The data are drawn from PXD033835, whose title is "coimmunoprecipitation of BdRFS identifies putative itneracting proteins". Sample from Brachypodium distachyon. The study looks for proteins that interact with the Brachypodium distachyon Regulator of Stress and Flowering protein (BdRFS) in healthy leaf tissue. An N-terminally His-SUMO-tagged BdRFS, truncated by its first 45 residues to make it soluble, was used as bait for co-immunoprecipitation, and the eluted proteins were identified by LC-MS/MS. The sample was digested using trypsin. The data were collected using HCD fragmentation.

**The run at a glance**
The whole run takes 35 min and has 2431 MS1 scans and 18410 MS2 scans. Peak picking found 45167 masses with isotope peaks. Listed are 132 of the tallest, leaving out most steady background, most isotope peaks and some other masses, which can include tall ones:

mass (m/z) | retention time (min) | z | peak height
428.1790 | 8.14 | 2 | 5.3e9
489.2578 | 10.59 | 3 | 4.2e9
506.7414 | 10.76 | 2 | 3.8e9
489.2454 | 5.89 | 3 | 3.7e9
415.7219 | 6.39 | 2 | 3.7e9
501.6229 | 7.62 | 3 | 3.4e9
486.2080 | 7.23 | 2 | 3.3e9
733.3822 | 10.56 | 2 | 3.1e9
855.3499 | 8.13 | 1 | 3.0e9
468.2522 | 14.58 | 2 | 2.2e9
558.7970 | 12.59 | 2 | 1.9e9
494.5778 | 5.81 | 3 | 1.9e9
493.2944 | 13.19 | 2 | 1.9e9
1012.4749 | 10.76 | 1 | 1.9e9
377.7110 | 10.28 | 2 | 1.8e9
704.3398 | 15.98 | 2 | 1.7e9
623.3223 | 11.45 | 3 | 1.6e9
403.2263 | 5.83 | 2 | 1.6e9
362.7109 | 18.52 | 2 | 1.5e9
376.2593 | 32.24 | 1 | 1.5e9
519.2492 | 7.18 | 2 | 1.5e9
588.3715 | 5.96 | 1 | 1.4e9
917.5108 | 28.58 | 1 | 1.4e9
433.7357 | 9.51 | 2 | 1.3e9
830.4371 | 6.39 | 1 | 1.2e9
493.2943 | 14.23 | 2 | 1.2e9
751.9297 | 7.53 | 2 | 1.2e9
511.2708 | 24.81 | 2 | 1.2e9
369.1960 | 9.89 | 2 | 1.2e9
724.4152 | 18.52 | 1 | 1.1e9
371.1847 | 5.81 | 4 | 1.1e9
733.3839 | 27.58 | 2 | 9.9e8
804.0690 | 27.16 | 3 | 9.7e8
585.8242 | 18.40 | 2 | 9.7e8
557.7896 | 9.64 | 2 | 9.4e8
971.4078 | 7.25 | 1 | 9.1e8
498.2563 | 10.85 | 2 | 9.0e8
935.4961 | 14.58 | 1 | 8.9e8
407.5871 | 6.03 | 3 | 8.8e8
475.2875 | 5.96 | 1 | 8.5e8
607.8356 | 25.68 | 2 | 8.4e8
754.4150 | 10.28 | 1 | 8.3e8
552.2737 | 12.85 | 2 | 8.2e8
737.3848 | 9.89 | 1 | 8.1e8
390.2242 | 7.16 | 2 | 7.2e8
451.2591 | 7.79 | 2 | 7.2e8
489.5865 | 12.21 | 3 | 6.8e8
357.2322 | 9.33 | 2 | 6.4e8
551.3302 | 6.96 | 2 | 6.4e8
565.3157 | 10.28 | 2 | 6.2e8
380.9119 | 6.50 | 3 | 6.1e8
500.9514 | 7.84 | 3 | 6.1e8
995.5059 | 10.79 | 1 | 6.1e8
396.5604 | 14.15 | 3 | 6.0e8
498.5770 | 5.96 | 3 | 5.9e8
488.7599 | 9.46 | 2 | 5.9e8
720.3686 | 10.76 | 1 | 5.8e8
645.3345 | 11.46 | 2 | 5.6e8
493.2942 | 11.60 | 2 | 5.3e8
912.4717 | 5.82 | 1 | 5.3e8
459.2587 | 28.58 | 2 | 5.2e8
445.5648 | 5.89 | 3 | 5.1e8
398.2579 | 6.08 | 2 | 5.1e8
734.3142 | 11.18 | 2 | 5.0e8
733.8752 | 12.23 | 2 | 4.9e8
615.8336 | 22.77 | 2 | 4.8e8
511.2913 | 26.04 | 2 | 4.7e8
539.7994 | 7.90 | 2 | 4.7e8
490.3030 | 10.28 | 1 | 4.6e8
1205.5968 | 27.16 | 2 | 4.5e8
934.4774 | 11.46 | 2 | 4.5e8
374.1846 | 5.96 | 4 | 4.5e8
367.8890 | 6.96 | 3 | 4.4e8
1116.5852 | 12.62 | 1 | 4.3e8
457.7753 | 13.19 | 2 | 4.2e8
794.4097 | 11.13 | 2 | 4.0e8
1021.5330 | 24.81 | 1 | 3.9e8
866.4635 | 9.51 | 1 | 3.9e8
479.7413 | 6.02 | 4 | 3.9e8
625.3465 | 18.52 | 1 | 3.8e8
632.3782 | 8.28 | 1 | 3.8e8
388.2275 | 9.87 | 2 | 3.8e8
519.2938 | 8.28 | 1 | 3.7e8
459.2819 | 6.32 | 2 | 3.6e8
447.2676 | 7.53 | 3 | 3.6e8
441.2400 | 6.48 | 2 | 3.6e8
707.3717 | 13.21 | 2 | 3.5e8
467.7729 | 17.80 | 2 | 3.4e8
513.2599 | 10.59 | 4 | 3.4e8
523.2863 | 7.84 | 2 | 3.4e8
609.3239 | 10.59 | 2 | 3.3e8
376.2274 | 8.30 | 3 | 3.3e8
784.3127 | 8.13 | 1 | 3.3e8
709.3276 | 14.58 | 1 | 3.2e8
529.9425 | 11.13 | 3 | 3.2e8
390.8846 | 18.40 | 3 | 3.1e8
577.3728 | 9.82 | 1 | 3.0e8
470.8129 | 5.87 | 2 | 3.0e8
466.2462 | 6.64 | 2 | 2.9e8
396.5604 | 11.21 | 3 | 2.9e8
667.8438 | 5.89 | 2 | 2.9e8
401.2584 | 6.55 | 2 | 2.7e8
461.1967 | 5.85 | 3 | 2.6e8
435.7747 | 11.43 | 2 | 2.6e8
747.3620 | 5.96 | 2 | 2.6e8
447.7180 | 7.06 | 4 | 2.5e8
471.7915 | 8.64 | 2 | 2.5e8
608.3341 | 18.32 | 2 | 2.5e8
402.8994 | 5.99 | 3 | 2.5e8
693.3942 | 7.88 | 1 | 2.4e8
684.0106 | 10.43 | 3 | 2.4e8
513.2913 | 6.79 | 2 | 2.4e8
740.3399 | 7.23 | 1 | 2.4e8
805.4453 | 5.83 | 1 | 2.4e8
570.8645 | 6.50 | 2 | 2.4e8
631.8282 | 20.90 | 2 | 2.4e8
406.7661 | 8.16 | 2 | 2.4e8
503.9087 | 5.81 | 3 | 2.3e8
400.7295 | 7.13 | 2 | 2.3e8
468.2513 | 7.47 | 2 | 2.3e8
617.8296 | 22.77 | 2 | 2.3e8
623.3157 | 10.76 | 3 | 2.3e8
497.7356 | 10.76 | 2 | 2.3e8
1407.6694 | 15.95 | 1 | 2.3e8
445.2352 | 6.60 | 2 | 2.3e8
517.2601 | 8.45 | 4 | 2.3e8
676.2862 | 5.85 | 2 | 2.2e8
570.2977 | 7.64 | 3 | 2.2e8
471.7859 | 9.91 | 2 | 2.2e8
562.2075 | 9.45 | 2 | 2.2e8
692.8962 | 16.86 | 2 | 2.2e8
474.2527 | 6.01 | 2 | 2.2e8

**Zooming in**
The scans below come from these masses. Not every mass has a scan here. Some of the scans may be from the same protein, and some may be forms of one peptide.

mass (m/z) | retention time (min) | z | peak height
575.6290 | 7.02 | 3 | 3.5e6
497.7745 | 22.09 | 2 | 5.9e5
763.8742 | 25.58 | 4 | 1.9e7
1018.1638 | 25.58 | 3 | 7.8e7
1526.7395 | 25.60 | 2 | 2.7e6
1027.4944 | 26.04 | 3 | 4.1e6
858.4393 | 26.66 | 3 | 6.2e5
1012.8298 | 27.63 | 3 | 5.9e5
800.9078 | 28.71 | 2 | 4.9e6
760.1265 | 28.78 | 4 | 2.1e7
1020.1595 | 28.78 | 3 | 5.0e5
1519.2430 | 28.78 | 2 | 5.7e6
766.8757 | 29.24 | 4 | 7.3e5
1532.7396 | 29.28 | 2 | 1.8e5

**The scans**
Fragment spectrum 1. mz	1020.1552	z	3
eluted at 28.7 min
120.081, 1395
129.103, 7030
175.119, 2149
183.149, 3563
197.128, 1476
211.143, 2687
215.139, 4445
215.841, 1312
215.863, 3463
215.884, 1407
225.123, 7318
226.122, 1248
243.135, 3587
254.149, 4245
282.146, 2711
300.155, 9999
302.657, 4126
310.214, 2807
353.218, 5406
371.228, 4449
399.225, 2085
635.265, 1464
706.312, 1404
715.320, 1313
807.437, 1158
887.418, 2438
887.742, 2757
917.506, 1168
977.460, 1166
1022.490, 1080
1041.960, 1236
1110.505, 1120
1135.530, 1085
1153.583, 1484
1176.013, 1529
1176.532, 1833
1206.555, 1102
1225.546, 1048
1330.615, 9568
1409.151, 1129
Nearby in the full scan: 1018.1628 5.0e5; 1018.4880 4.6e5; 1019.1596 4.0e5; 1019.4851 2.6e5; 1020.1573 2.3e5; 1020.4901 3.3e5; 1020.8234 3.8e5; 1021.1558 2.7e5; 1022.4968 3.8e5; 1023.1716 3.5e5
Suggested sequence: ELGVPIVMHDYLTGGFTANTTLAHYC[+57.0215]R + a sodium ion in place of a proton (+21.982 Da) (site open) - weak, 40%
Protein: Ribulose bisphosphate carboxylase large chain (rbcL, B3TN59), if the peptide is right
Annotated peaks:
  175.119 y(1)
  635.265 y(4)
  706.312 y(5)
  1135.530 y(9)
  1206.555 y(10)
  1041.960 y(18)²⁺
  1110.505 y(19)²⁺
  1176.013 y(20)²⁺
  1225.546 y(21)²⁺
  1330.615 y(23)²⁺
  243.135 b(2)
  300.155 b(3)
  399.225 b(4)
  225.123 b(2)-H2O
  282.146 b(3)-H2O
  215.139 a(2)
  371.228 a(4)
  183.149 internal-PI-CO
  197.128 internal-VP
  211.143 internal-PI
  254.149 internal-GVP
  310.214 internal-VPI
  715.320 internal-PIVMHD[+21.9819]
  120.081 Imm-F

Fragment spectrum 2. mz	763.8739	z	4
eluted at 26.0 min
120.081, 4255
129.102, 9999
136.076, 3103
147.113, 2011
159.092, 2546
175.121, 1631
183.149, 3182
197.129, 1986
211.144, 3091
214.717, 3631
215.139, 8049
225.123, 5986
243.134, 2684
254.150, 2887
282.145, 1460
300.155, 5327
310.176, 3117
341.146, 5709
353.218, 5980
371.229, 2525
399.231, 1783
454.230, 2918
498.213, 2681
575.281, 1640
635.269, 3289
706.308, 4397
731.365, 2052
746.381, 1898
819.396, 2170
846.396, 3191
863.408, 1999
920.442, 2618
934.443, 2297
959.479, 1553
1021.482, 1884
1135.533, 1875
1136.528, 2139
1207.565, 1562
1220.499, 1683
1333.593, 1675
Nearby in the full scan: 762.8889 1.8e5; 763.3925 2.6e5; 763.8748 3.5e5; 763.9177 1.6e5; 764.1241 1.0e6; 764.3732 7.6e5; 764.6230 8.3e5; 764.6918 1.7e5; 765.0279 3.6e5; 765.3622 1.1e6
Suggested sequence: ELGVPIVM[+15.9949]HDYLTGGFTANTTLAHYC[+57.0215]R - strong, 90%
Protein: Ribulose bisphosphate carboxylase large chain (rbcL, B3TN59)
Annotated peaks:
  175.121 y(1)
  498.213 y(3)
  635.269 y(4)
  706.308 y(5)
  819.396 y(6)
  920.442 y(7)
  1021.482 y(8)
  1135.533 y(9)
  243.134 b(2)
  300.155 b(3)
  399.231 b(4)
  959.479 b(18)²⁺
  225.123 b(2)-H2O
  282.145 b(3)-H2O
  215.139 a(2)
  371.229 a(4)
  183.149 internal-PI-CO
  197.129 internal-VP
  211.144 internal-PI
  254.150 internal-GVP
  120.081 Imm-F
  136.076 Imm-Y
  1136.528 y(9) 13C

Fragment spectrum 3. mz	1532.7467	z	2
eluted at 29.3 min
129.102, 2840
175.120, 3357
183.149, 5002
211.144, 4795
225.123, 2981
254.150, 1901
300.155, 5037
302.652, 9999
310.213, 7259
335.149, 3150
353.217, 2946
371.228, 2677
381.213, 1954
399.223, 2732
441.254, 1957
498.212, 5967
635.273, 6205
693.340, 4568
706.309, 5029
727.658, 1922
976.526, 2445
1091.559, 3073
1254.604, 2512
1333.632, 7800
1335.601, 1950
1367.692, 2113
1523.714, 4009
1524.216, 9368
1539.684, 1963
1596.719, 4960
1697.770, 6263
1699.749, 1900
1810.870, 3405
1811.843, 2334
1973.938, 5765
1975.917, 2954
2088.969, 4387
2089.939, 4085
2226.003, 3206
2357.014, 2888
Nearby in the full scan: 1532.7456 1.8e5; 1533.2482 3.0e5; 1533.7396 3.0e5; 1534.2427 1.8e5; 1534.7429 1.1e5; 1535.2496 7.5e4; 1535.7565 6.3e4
Suggested sequence: ELGVPIVMHDYLTGGFTANTT[+27.9949]LAHYC[+57.0215]R - very weak, 30%; ELGVPIVMHDYLTGGFTANT[+27.9949]TLAHYC[+57.0215]R - very weak, 30%; ELGVPIVMHDYLTGGFT[+27.9949]ANTTLAHYC[+57.0215]R - very weak, 25%
Localization is not certain.
Protein: Ribulose bisphosphate carboxylase large chain (rbcL, B3TN59)
Annotated peaks (top candidate):
  175.120 y(1)
  335.149 y(2)
  498.212 y(3)
  635.273 y(4)
  706.309 y(5)
  1335.601 y(11)
  1539.684 y(13)
  1596.719 y(14)
  1697.770 y(15)
  1810.870 y(16)
  1973.938 y(17)
  2088.969 y(18)
  2226.003 y(19)
  2357.014 y(20)
  1333.632 y(23)²⁺
  300.155 b(3)
  399.223 b(4)
  976.526 b(9)
  1091.559 b(10)
  1254.604 b(11)
  1367.692 b(12)
  225.123 b(2)-H2O
  381.213 b(4)-H2O
  371.228 a(4)
  1523.714 prec-H2O²⁺
  1524.216 prec-NH3²⁺
  183.149 internal-PI-CO
  211.144 internal-PI
  254.150 internal-GVP
  310.213 internal-VPI
  441.254 internal-PIVM
  693.340 internal-PIVMHD

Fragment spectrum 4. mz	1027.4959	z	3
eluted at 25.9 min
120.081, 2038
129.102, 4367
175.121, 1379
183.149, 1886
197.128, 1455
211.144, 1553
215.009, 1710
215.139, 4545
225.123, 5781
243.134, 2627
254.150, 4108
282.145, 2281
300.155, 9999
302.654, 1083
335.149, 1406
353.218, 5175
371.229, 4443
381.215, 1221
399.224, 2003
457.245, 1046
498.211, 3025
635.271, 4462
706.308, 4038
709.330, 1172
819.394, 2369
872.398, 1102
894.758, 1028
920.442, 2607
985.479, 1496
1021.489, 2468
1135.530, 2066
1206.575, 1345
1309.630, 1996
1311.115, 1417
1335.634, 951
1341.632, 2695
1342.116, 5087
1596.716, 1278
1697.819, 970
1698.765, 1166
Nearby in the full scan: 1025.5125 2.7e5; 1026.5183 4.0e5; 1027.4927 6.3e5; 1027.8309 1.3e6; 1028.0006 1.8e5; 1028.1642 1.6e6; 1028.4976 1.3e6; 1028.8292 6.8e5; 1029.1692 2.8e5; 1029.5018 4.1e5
Against scan 2, the neutral mass is about 28.00 Da heavier. Shared peaks include that scan's y(1), y(3), y(4), y(5), y(6), y(7), y(8) and y(9).
Suggested sequence: ELGVPIVM[+15.9949]HDYLTGGFT[+27.9949]ANTTLAHYC[+57.0215]R - moderate, 75%; ELGVPIVM[+15.9949]HDYLT[+27.9949]GGFTANTTLAHYC[+57.0215]R - very weak, 10%
Localization is not certain.
Protein: Ribulose bisphosphate carboxylase large chain (rbcL, B3TN59)
Annotated peaks (top candidate):
  175.121 y(1)
  335.149 y(2)
  498.211 y(3)
  635.271 y(4)
  706.308 y(5)
  819.394 y(6)
  920.442 y(7)
  1021.489 y(8)
  1135.530 y(9)
  1206.575 y(10)
  1596.716 y(14)
  1341.632 y(23)²⁺
  243.134 b(2)
  300.155 b(3)
  399.224 b(4)
  1309.630 y(23)-CH4SO²⁺
  225.123 b(2)-H2O
  282.145 b(3)-H2O
  381.215 b(4)-H2O
  215.139 a(2)
  371.229 a(4)
  183.149 internal-PI-CO
  197.128 internal-VP
  211.144 internal-PI
  254.150 internal-GVP
  457.245 internal-PIVM[+15.9949]
  709.330 internal-PIVM[+15.9949]HD
  120.081 Imm-F

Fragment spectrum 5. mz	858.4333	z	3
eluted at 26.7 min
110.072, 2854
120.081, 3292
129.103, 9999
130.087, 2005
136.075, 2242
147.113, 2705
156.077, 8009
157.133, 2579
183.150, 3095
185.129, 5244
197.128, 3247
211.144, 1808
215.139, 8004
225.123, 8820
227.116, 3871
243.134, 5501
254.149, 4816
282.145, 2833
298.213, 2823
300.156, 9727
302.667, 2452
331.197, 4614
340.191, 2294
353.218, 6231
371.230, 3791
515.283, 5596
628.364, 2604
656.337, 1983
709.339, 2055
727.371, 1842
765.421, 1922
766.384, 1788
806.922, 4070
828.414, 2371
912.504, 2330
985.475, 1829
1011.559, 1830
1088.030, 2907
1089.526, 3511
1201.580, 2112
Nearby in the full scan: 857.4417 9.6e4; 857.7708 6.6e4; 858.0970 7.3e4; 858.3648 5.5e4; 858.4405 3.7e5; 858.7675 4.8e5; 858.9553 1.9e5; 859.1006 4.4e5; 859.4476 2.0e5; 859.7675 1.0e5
Relative to scan 2, this peptide measures about 479.19 Da lighter. Recurring here: scan 2's b(2) and b(3). Moved by the same mass: scan 2's y(4) to 156.077 (y(1) here), y(5) to 227.116 (y(2) here), y(9) to 656.337 (y(6) here).
Suggested sequence: ELGVPIVM[+15.9949]HDYLTGGFTANTTLAH - strong, 90%
Protein: Ribulose bisphosphate carboxylase large chain (rbcL, B3TN59)
Annotated peaks:
  156.077 y(1)
  227.116 y(2)
  656.337 y(6)
  727.371 y(7)
  828.414 y(8)
  1089.526 y(11)
  1088.030 y(20)²⁺
  243.134 b(2)
  300.156 b(3)
  225.123 b(2)-H2O
  282.145 b(3)-H2O
  215.139 a(2)
  157.133 internal-LA-CO
  183.150 internal-PI-CO
  185.129 internal-LA
  197.128 internal-VP
  211.144 internal-PI
  254.149 internal-GVP
  709.339 internal-PIVM[+15.9949]HD
  110.072 Imm-H
  120.081 Imm-F
  136.075 Imm-Y

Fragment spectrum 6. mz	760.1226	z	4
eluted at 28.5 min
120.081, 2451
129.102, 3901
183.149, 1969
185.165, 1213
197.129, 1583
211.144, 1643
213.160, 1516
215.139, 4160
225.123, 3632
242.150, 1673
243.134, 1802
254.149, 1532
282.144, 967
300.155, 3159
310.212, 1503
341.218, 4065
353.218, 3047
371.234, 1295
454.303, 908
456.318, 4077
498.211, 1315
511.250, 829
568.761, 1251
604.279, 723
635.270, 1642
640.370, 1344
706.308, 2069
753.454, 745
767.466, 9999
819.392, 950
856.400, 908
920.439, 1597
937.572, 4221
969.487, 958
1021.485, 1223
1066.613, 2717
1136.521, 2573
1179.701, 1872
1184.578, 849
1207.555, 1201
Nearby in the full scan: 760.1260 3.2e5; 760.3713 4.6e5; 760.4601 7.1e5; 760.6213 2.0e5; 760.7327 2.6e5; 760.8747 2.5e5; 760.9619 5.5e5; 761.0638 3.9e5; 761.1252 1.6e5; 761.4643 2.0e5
Compared with scan 2, this peptide measures about 15.01 Da lighter. Recurring here: that scan's b(2), b(3), y(3), y(4), y(5), y(6), y(7) and y(8).
Suggested sequence: ELGVPIVMHDYLTGGFTAN[+0.9840]TTLAHYC[+57.0215]R - strong, 90%
Protein: Ribulose bisphosphate carboxylase large chain (rbcL, B3TN59)
Annotated peaks:
  498.211 y(3)
  635.270 y(4)
  706.308 y(5)
  819.392 y(6)
  920.439 y(7)
  1021.485 y(8)
  511.250 y(8)²⁺
  1136.521 y(9)
  568.761 y(9)²⁺
  1207.555 y(10)
  604.279 y(10)²⁺
  243.134 b(2)
  300.155 b(3)
  225.123 b(2)-H2O
  282.144 b(3)-H2O
  215.139 a(2)
  254.149 internal-GVP
  310.212 internal-VPI
  120.081 Imm-F

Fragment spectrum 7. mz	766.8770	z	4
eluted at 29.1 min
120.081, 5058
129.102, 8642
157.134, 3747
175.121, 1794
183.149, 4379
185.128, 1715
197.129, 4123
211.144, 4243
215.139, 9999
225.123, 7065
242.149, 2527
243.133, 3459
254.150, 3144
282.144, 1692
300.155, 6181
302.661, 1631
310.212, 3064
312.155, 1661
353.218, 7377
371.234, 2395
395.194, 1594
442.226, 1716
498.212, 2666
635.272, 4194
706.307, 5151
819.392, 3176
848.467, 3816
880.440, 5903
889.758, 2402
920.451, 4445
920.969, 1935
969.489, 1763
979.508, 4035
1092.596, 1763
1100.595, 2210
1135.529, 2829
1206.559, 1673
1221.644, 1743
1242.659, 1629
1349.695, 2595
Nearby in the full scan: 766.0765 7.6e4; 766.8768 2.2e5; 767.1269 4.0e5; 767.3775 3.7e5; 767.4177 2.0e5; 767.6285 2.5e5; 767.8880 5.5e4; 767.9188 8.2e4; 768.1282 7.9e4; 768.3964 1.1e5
Suggested sequence: ELGVPIVMHDYLT[+27.9949]GGFTANTTLAHYC[+57.0215]R - very weak, 20%; ELGVPIVMHDYLTGGFT[+27.9949]ANTTLAHYC[+57.0215]R - very weak, 20%
Localization is not certain.
Protein: Ribulose bisphosphate carboxylase large chain (rbcL, B3TN59), if the peptide is right
Annotated peaks (top candidate):
  175.121 y(1)
  498.212 y(3)
  635.272 y(4)
  706.307 y(5)
  819.392 y(6)
  1135.529 y(9)
  1206.559 y(10)
  243.133 b(2)
  300.155 b(3)
  225.123 b(2)-H2O
  282.144 b(3)-H2O
  1349.695 b(12)-H2O
  215.139 a(2)
  157.134 internal-LA-CO
  183.149 internal-PI-CO
  185.128 internal-LA
  197.129 internal-VP
  211.144 internal-PI
  254.150 internal-GVP
  310.212 internal-VPI
  120.081 Imm-F

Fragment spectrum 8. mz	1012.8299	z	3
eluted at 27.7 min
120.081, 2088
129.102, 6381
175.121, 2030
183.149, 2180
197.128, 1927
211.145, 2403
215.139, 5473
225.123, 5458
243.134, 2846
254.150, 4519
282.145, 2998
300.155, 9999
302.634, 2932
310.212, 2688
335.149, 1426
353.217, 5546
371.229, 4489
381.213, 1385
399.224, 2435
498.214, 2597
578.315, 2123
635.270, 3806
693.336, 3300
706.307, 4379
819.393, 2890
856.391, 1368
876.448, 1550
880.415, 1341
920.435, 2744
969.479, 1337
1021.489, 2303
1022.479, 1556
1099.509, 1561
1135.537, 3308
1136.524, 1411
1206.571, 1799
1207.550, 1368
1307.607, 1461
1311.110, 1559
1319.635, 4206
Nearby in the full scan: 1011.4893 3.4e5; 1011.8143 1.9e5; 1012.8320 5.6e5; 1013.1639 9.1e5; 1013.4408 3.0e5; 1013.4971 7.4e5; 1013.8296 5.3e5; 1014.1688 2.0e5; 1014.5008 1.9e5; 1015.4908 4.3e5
Relative to scan 6, this peptide measures about 0.99 Da lighter. Recurring here: scan 6's b(2), b(3), y(3), y(4), y(5), y(6), y(7) and y(8). Shifted by that mass: scan 6's y(9) to 1135.537, y(10) to 1206.571.
Suggested sequence: ELGVPIVMHDYLTGGFTANTTLAHYC[+57.0215]R - very strong, 99%
Protein: Ribulose bisphosphate carboxylase large chain (rbcL, B3TN59)
Annotated peaks:
  175.121 y(1)
  335.149 y(2)
  498.214 y(3)
  635.270 y(4)
  706.307 y(5)
  819.393 y(6)
  920.435 y(7)
  1021.489 y(8)
  1135.537 y(9)
  1206.571 y(10)
  1307.607 y(11)
  1099.509 y(19)²⁺
  1319.635 y(23)²⁺
  243.134 b(2)
  300.155 b(3)
  399.224 b(4)
  1311.110 y(23)-NH3²⁺
  225.123 b(2)-H2O
  282.145 b(3)-H2O
  381.213 b(4)-H2O
  215.139 a(2)
  371.229 a(4)
  183.149 internal-PI-CO
  197.128 internal-VP
  211.145 internal-PI
  254.150 internal-GVP
  310.212 internal-VPI
  578.315 internal-PIVMH
  693.336 internal-PIVMHD
  120.081 Imm-F

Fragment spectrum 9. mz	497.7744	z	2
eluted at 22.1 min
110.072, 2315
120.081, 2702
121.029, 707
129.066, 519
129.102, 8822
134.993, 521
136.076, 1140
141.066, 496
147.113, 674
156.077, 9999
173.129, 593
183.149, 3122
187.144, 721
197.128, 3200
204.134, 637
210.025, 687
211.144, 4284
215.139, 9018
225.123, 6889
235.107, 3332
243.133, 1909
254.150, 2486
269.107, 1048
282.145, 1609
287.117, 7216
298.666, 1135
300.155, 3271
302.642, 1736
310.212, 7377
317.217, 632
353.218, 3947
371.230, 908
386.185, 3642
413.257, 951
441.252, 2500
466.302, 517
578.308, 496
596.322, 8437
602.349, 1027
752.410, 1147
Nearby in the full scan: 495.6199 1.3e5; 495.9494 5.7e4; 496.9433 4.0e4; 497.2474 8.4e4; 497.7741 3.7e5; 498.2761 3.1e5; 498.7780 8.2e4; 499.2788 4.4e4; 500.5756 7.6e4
Compared with scan 8, this peptide measures about 2041.93 Da lighter. Recurring here: scan 8's b(2) and b(3). Shifted by that mass, divided by the ion's charge: scan 8's y(23)²⁺ to 298.666 (y(5)²⁺ here).
Suggested sequence: ELGVPIVMH - very strong, 99%
Protein: Ribulose bisphosphate carboxylase large chain (rbcL, B3TN59)
Annotated peaks:
  156.077 y(1)
  287.117 y(2)
  386.185 y(3)
  596.322 y(5)
  298.666 y(5)²⁺
  752.410 y(7)
  243.133 b(2)
  300.155 b(3)
  269.107 y(2)-H2O
  225.123 b(2)-H2O
  282.145 b(3)-H2O
  215.139 a(2)
  183.149 internal-PI-CO
  197.128 internal-VP
  211.144 internal-PI
  254.150 internal-GVP
  310.212 internal-VPI
  441.252 internal-PIVM
  110.072 Imm-H

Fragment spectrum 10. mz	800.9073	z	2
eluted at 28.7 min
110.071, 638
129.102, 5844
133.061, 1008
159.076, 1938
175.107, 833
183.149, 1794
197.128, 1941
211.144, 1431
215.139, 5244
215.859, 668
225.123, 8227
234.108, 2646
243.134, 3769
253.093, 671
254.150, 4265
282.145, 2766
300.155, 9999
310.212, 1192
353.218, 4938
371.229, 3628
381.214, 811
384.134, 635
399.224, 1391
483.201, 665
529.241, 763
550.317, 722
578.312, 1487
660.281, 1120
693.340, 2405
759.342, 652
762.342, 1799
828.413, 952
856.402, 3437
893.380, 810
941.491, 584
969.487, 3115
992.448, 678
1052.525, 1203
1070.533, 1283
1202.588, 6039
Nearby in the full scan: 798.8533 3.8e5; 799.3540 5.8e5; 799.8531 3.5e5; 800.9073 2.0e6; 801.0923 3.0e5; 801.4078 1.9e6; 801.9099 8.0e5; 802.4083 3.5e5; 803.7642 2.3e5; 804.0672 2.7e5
Compared with scan 9, the neutral mass is about 606.27 Da heavier. Shared peaks include that scan's b(2) and b(3). Moved by the same mass: scan 9's y(1) to 762.342 (y(7) here), y(2) to 893.380 (y(8) here), y(3) to 992.448 (y(9) here), y(5) to 1202.588 (y(11) here).
Suggested sequence: ELGVPIVMHDYLTGG - very strong, 99%
Protein: Ribulose bisphosphate carboxylase large chain (rbcL, B3TN59)
Annotated peaks:
  133.061 y(2)
  234.108 y(3)
  762.342 y(7)
  893.380 y(8)
  992.448 y(9)
  1202.588 y(11)
  243.134 b(2)
  300.155 b(3)
  399.224 b(4)
  225.123 b(2)-H2O
  282.145 b(3)-H2O
  381.214 b(4)-H2O
  215.139 a(2)
  371.229 a(4)
  159.076 internal-TG
  183.149 internal-PI-CO
  197.128 internal-VP
  211.144 internal-PI
  253.093 internal-HD
  254.150 internal-GVP
  310.212 internal-VPI
  384.134 internal-MHD
  483.201 internal-VMHD
  529.241 internal-HDYL
  578.312 internal-PIVMH
  693.340 internal-PIVMHD
  110.071 Imm-H

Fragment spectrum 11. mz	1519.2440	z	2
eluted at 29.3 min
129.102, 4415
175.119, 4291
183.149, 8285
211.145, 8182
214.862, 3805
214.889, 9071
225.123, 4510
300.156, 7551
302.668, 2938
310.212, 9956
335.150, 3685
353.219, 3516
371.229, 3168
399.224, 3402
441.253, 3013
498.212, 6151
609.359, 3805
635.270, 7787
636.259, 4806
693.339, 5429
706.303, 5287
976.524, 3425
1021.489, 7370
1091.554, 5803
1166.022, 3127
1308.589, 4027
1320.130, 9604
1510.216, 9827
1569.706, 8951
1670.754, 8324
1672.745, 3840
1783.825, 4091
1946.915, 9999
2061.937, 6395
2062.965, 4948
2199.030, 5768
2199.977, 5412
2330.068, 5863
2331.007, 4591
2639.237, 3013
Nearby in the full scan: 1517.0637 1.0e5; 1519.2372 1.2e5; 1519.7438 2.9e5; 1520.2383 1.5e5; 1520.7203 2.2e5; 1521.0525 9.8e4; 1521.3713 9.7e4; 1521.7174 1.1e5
The same neutral mass as scan 6, in a different charge state. Shared peaks include that scan's b(3), y(3), y(4), y(5) and y(8).
Suggested sequence: ELGVPIVMHDYLTGGFTAN[+0.9840]TTLAHYC[+57.0215]R - very strong, 98%
Protein: Ribulose bisphosphate carboxylase large chain (rbcL, B3TN59)
Annotated peaks:
  175.119 y(1)
  335.150 y(2)
  498.212 y(3)
  635.270 y(4)
  706.303 y(5)
  1021.489 y(8)
  1308.589 y(11)
  1569.706 y(14)
  1670.754 y(15)
  1783.825 y(16)
  1946.915 y(17)
  2061.937 y(18)
  2639.237 y(23)
  1320.130 y(23)²⁺
  300.156 b(3)
  399.224 b(4)
  609.359 b(6)
  976.524 b(9)
  1091.554 b(10)
  225.123 b(2)-H2O
  371.229 a(4)
  1510.216 prec-H2O²⁺
  183.149 internal-PI-CO
  211.145 internal-PI
  310.212 internal-VPI
  441.253 internal-PIVM
  693.339 internal-PIVMHD

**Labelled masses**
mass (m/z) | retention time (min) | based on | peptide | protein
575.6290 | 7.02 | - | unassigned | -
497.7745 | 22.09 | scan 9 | ELGVPIVMH | rbcL
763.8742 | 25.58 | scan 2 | ELGVPIVM[+15.9949]HDYLTGGFTANTTLAHYC[+57.0215]R | rbcL
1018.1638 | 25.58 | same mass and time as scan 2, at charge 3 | ELGVPIVM[+15.9949]HDYLTGGFTANTTLAHYC[+57.0215]R | rbcL
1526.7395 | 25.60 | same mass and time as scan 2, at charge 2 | ELGVPIVM[+15.9949]HDYLTGGFTANTTLAHYC[+57.0215]R | rbcL
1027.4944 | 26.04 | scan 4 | ELGVPIVM[+15.9949]HDYLTGGFT[+27.9949]ANTTLAHYC[+57.0215]R (site uncertain) | rbcL
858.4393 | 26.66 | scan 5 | ELGVPIVM[+15.9949]HDYLTGGFTANTTLAH | rbcL
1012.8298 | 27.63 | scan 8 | ELGVPIVMHDYLTGGFTANTTLAHYC[+57.0215]R | rbcL
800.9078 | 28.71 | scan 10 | ELGVPIVMHDYLTGG | rbcL
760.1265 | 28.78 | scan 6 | ELGVPIVMHDYLTGGFTAN[+0.9840]TTLAHYC[+57.0215]R | rbcL
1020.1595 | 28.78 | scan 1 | ELGVPIVMHDYLTGGFTANTTLAHYC[+57.0215]R with a sodium ion in place of a proton (+21.982 Da) (unlocalised) (only a guess) | rbcL, if the peptide is right
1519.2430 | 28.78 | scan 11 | ELGVPIVMHDYLTGGFTAN[+0.9840]TTLAHYC[+57.0215]R | rbcL
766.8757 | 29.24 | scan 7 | ELGVPIVMHDYLT[+27.9949]GGFTANTTLAHYC[+57.0215]R (only a guess) | rbcL, if the peptide is right
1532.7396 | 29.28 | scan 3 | ELGVPIVMHDYLTGGFTANTT[+27.9949]LAHYC[+57.0215]R (site uncertain) | rbcL

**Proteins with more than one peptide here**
- Scans 2, 3, 4, 5, 6, 8, 9, 10 and 11: 4 peptides of Ribulose bisphosphate carboxylase large chain (rbcL, B3TN59). These scans cover residues 259-285 of its 476 residues. Scans 1 and 7 may belong here too.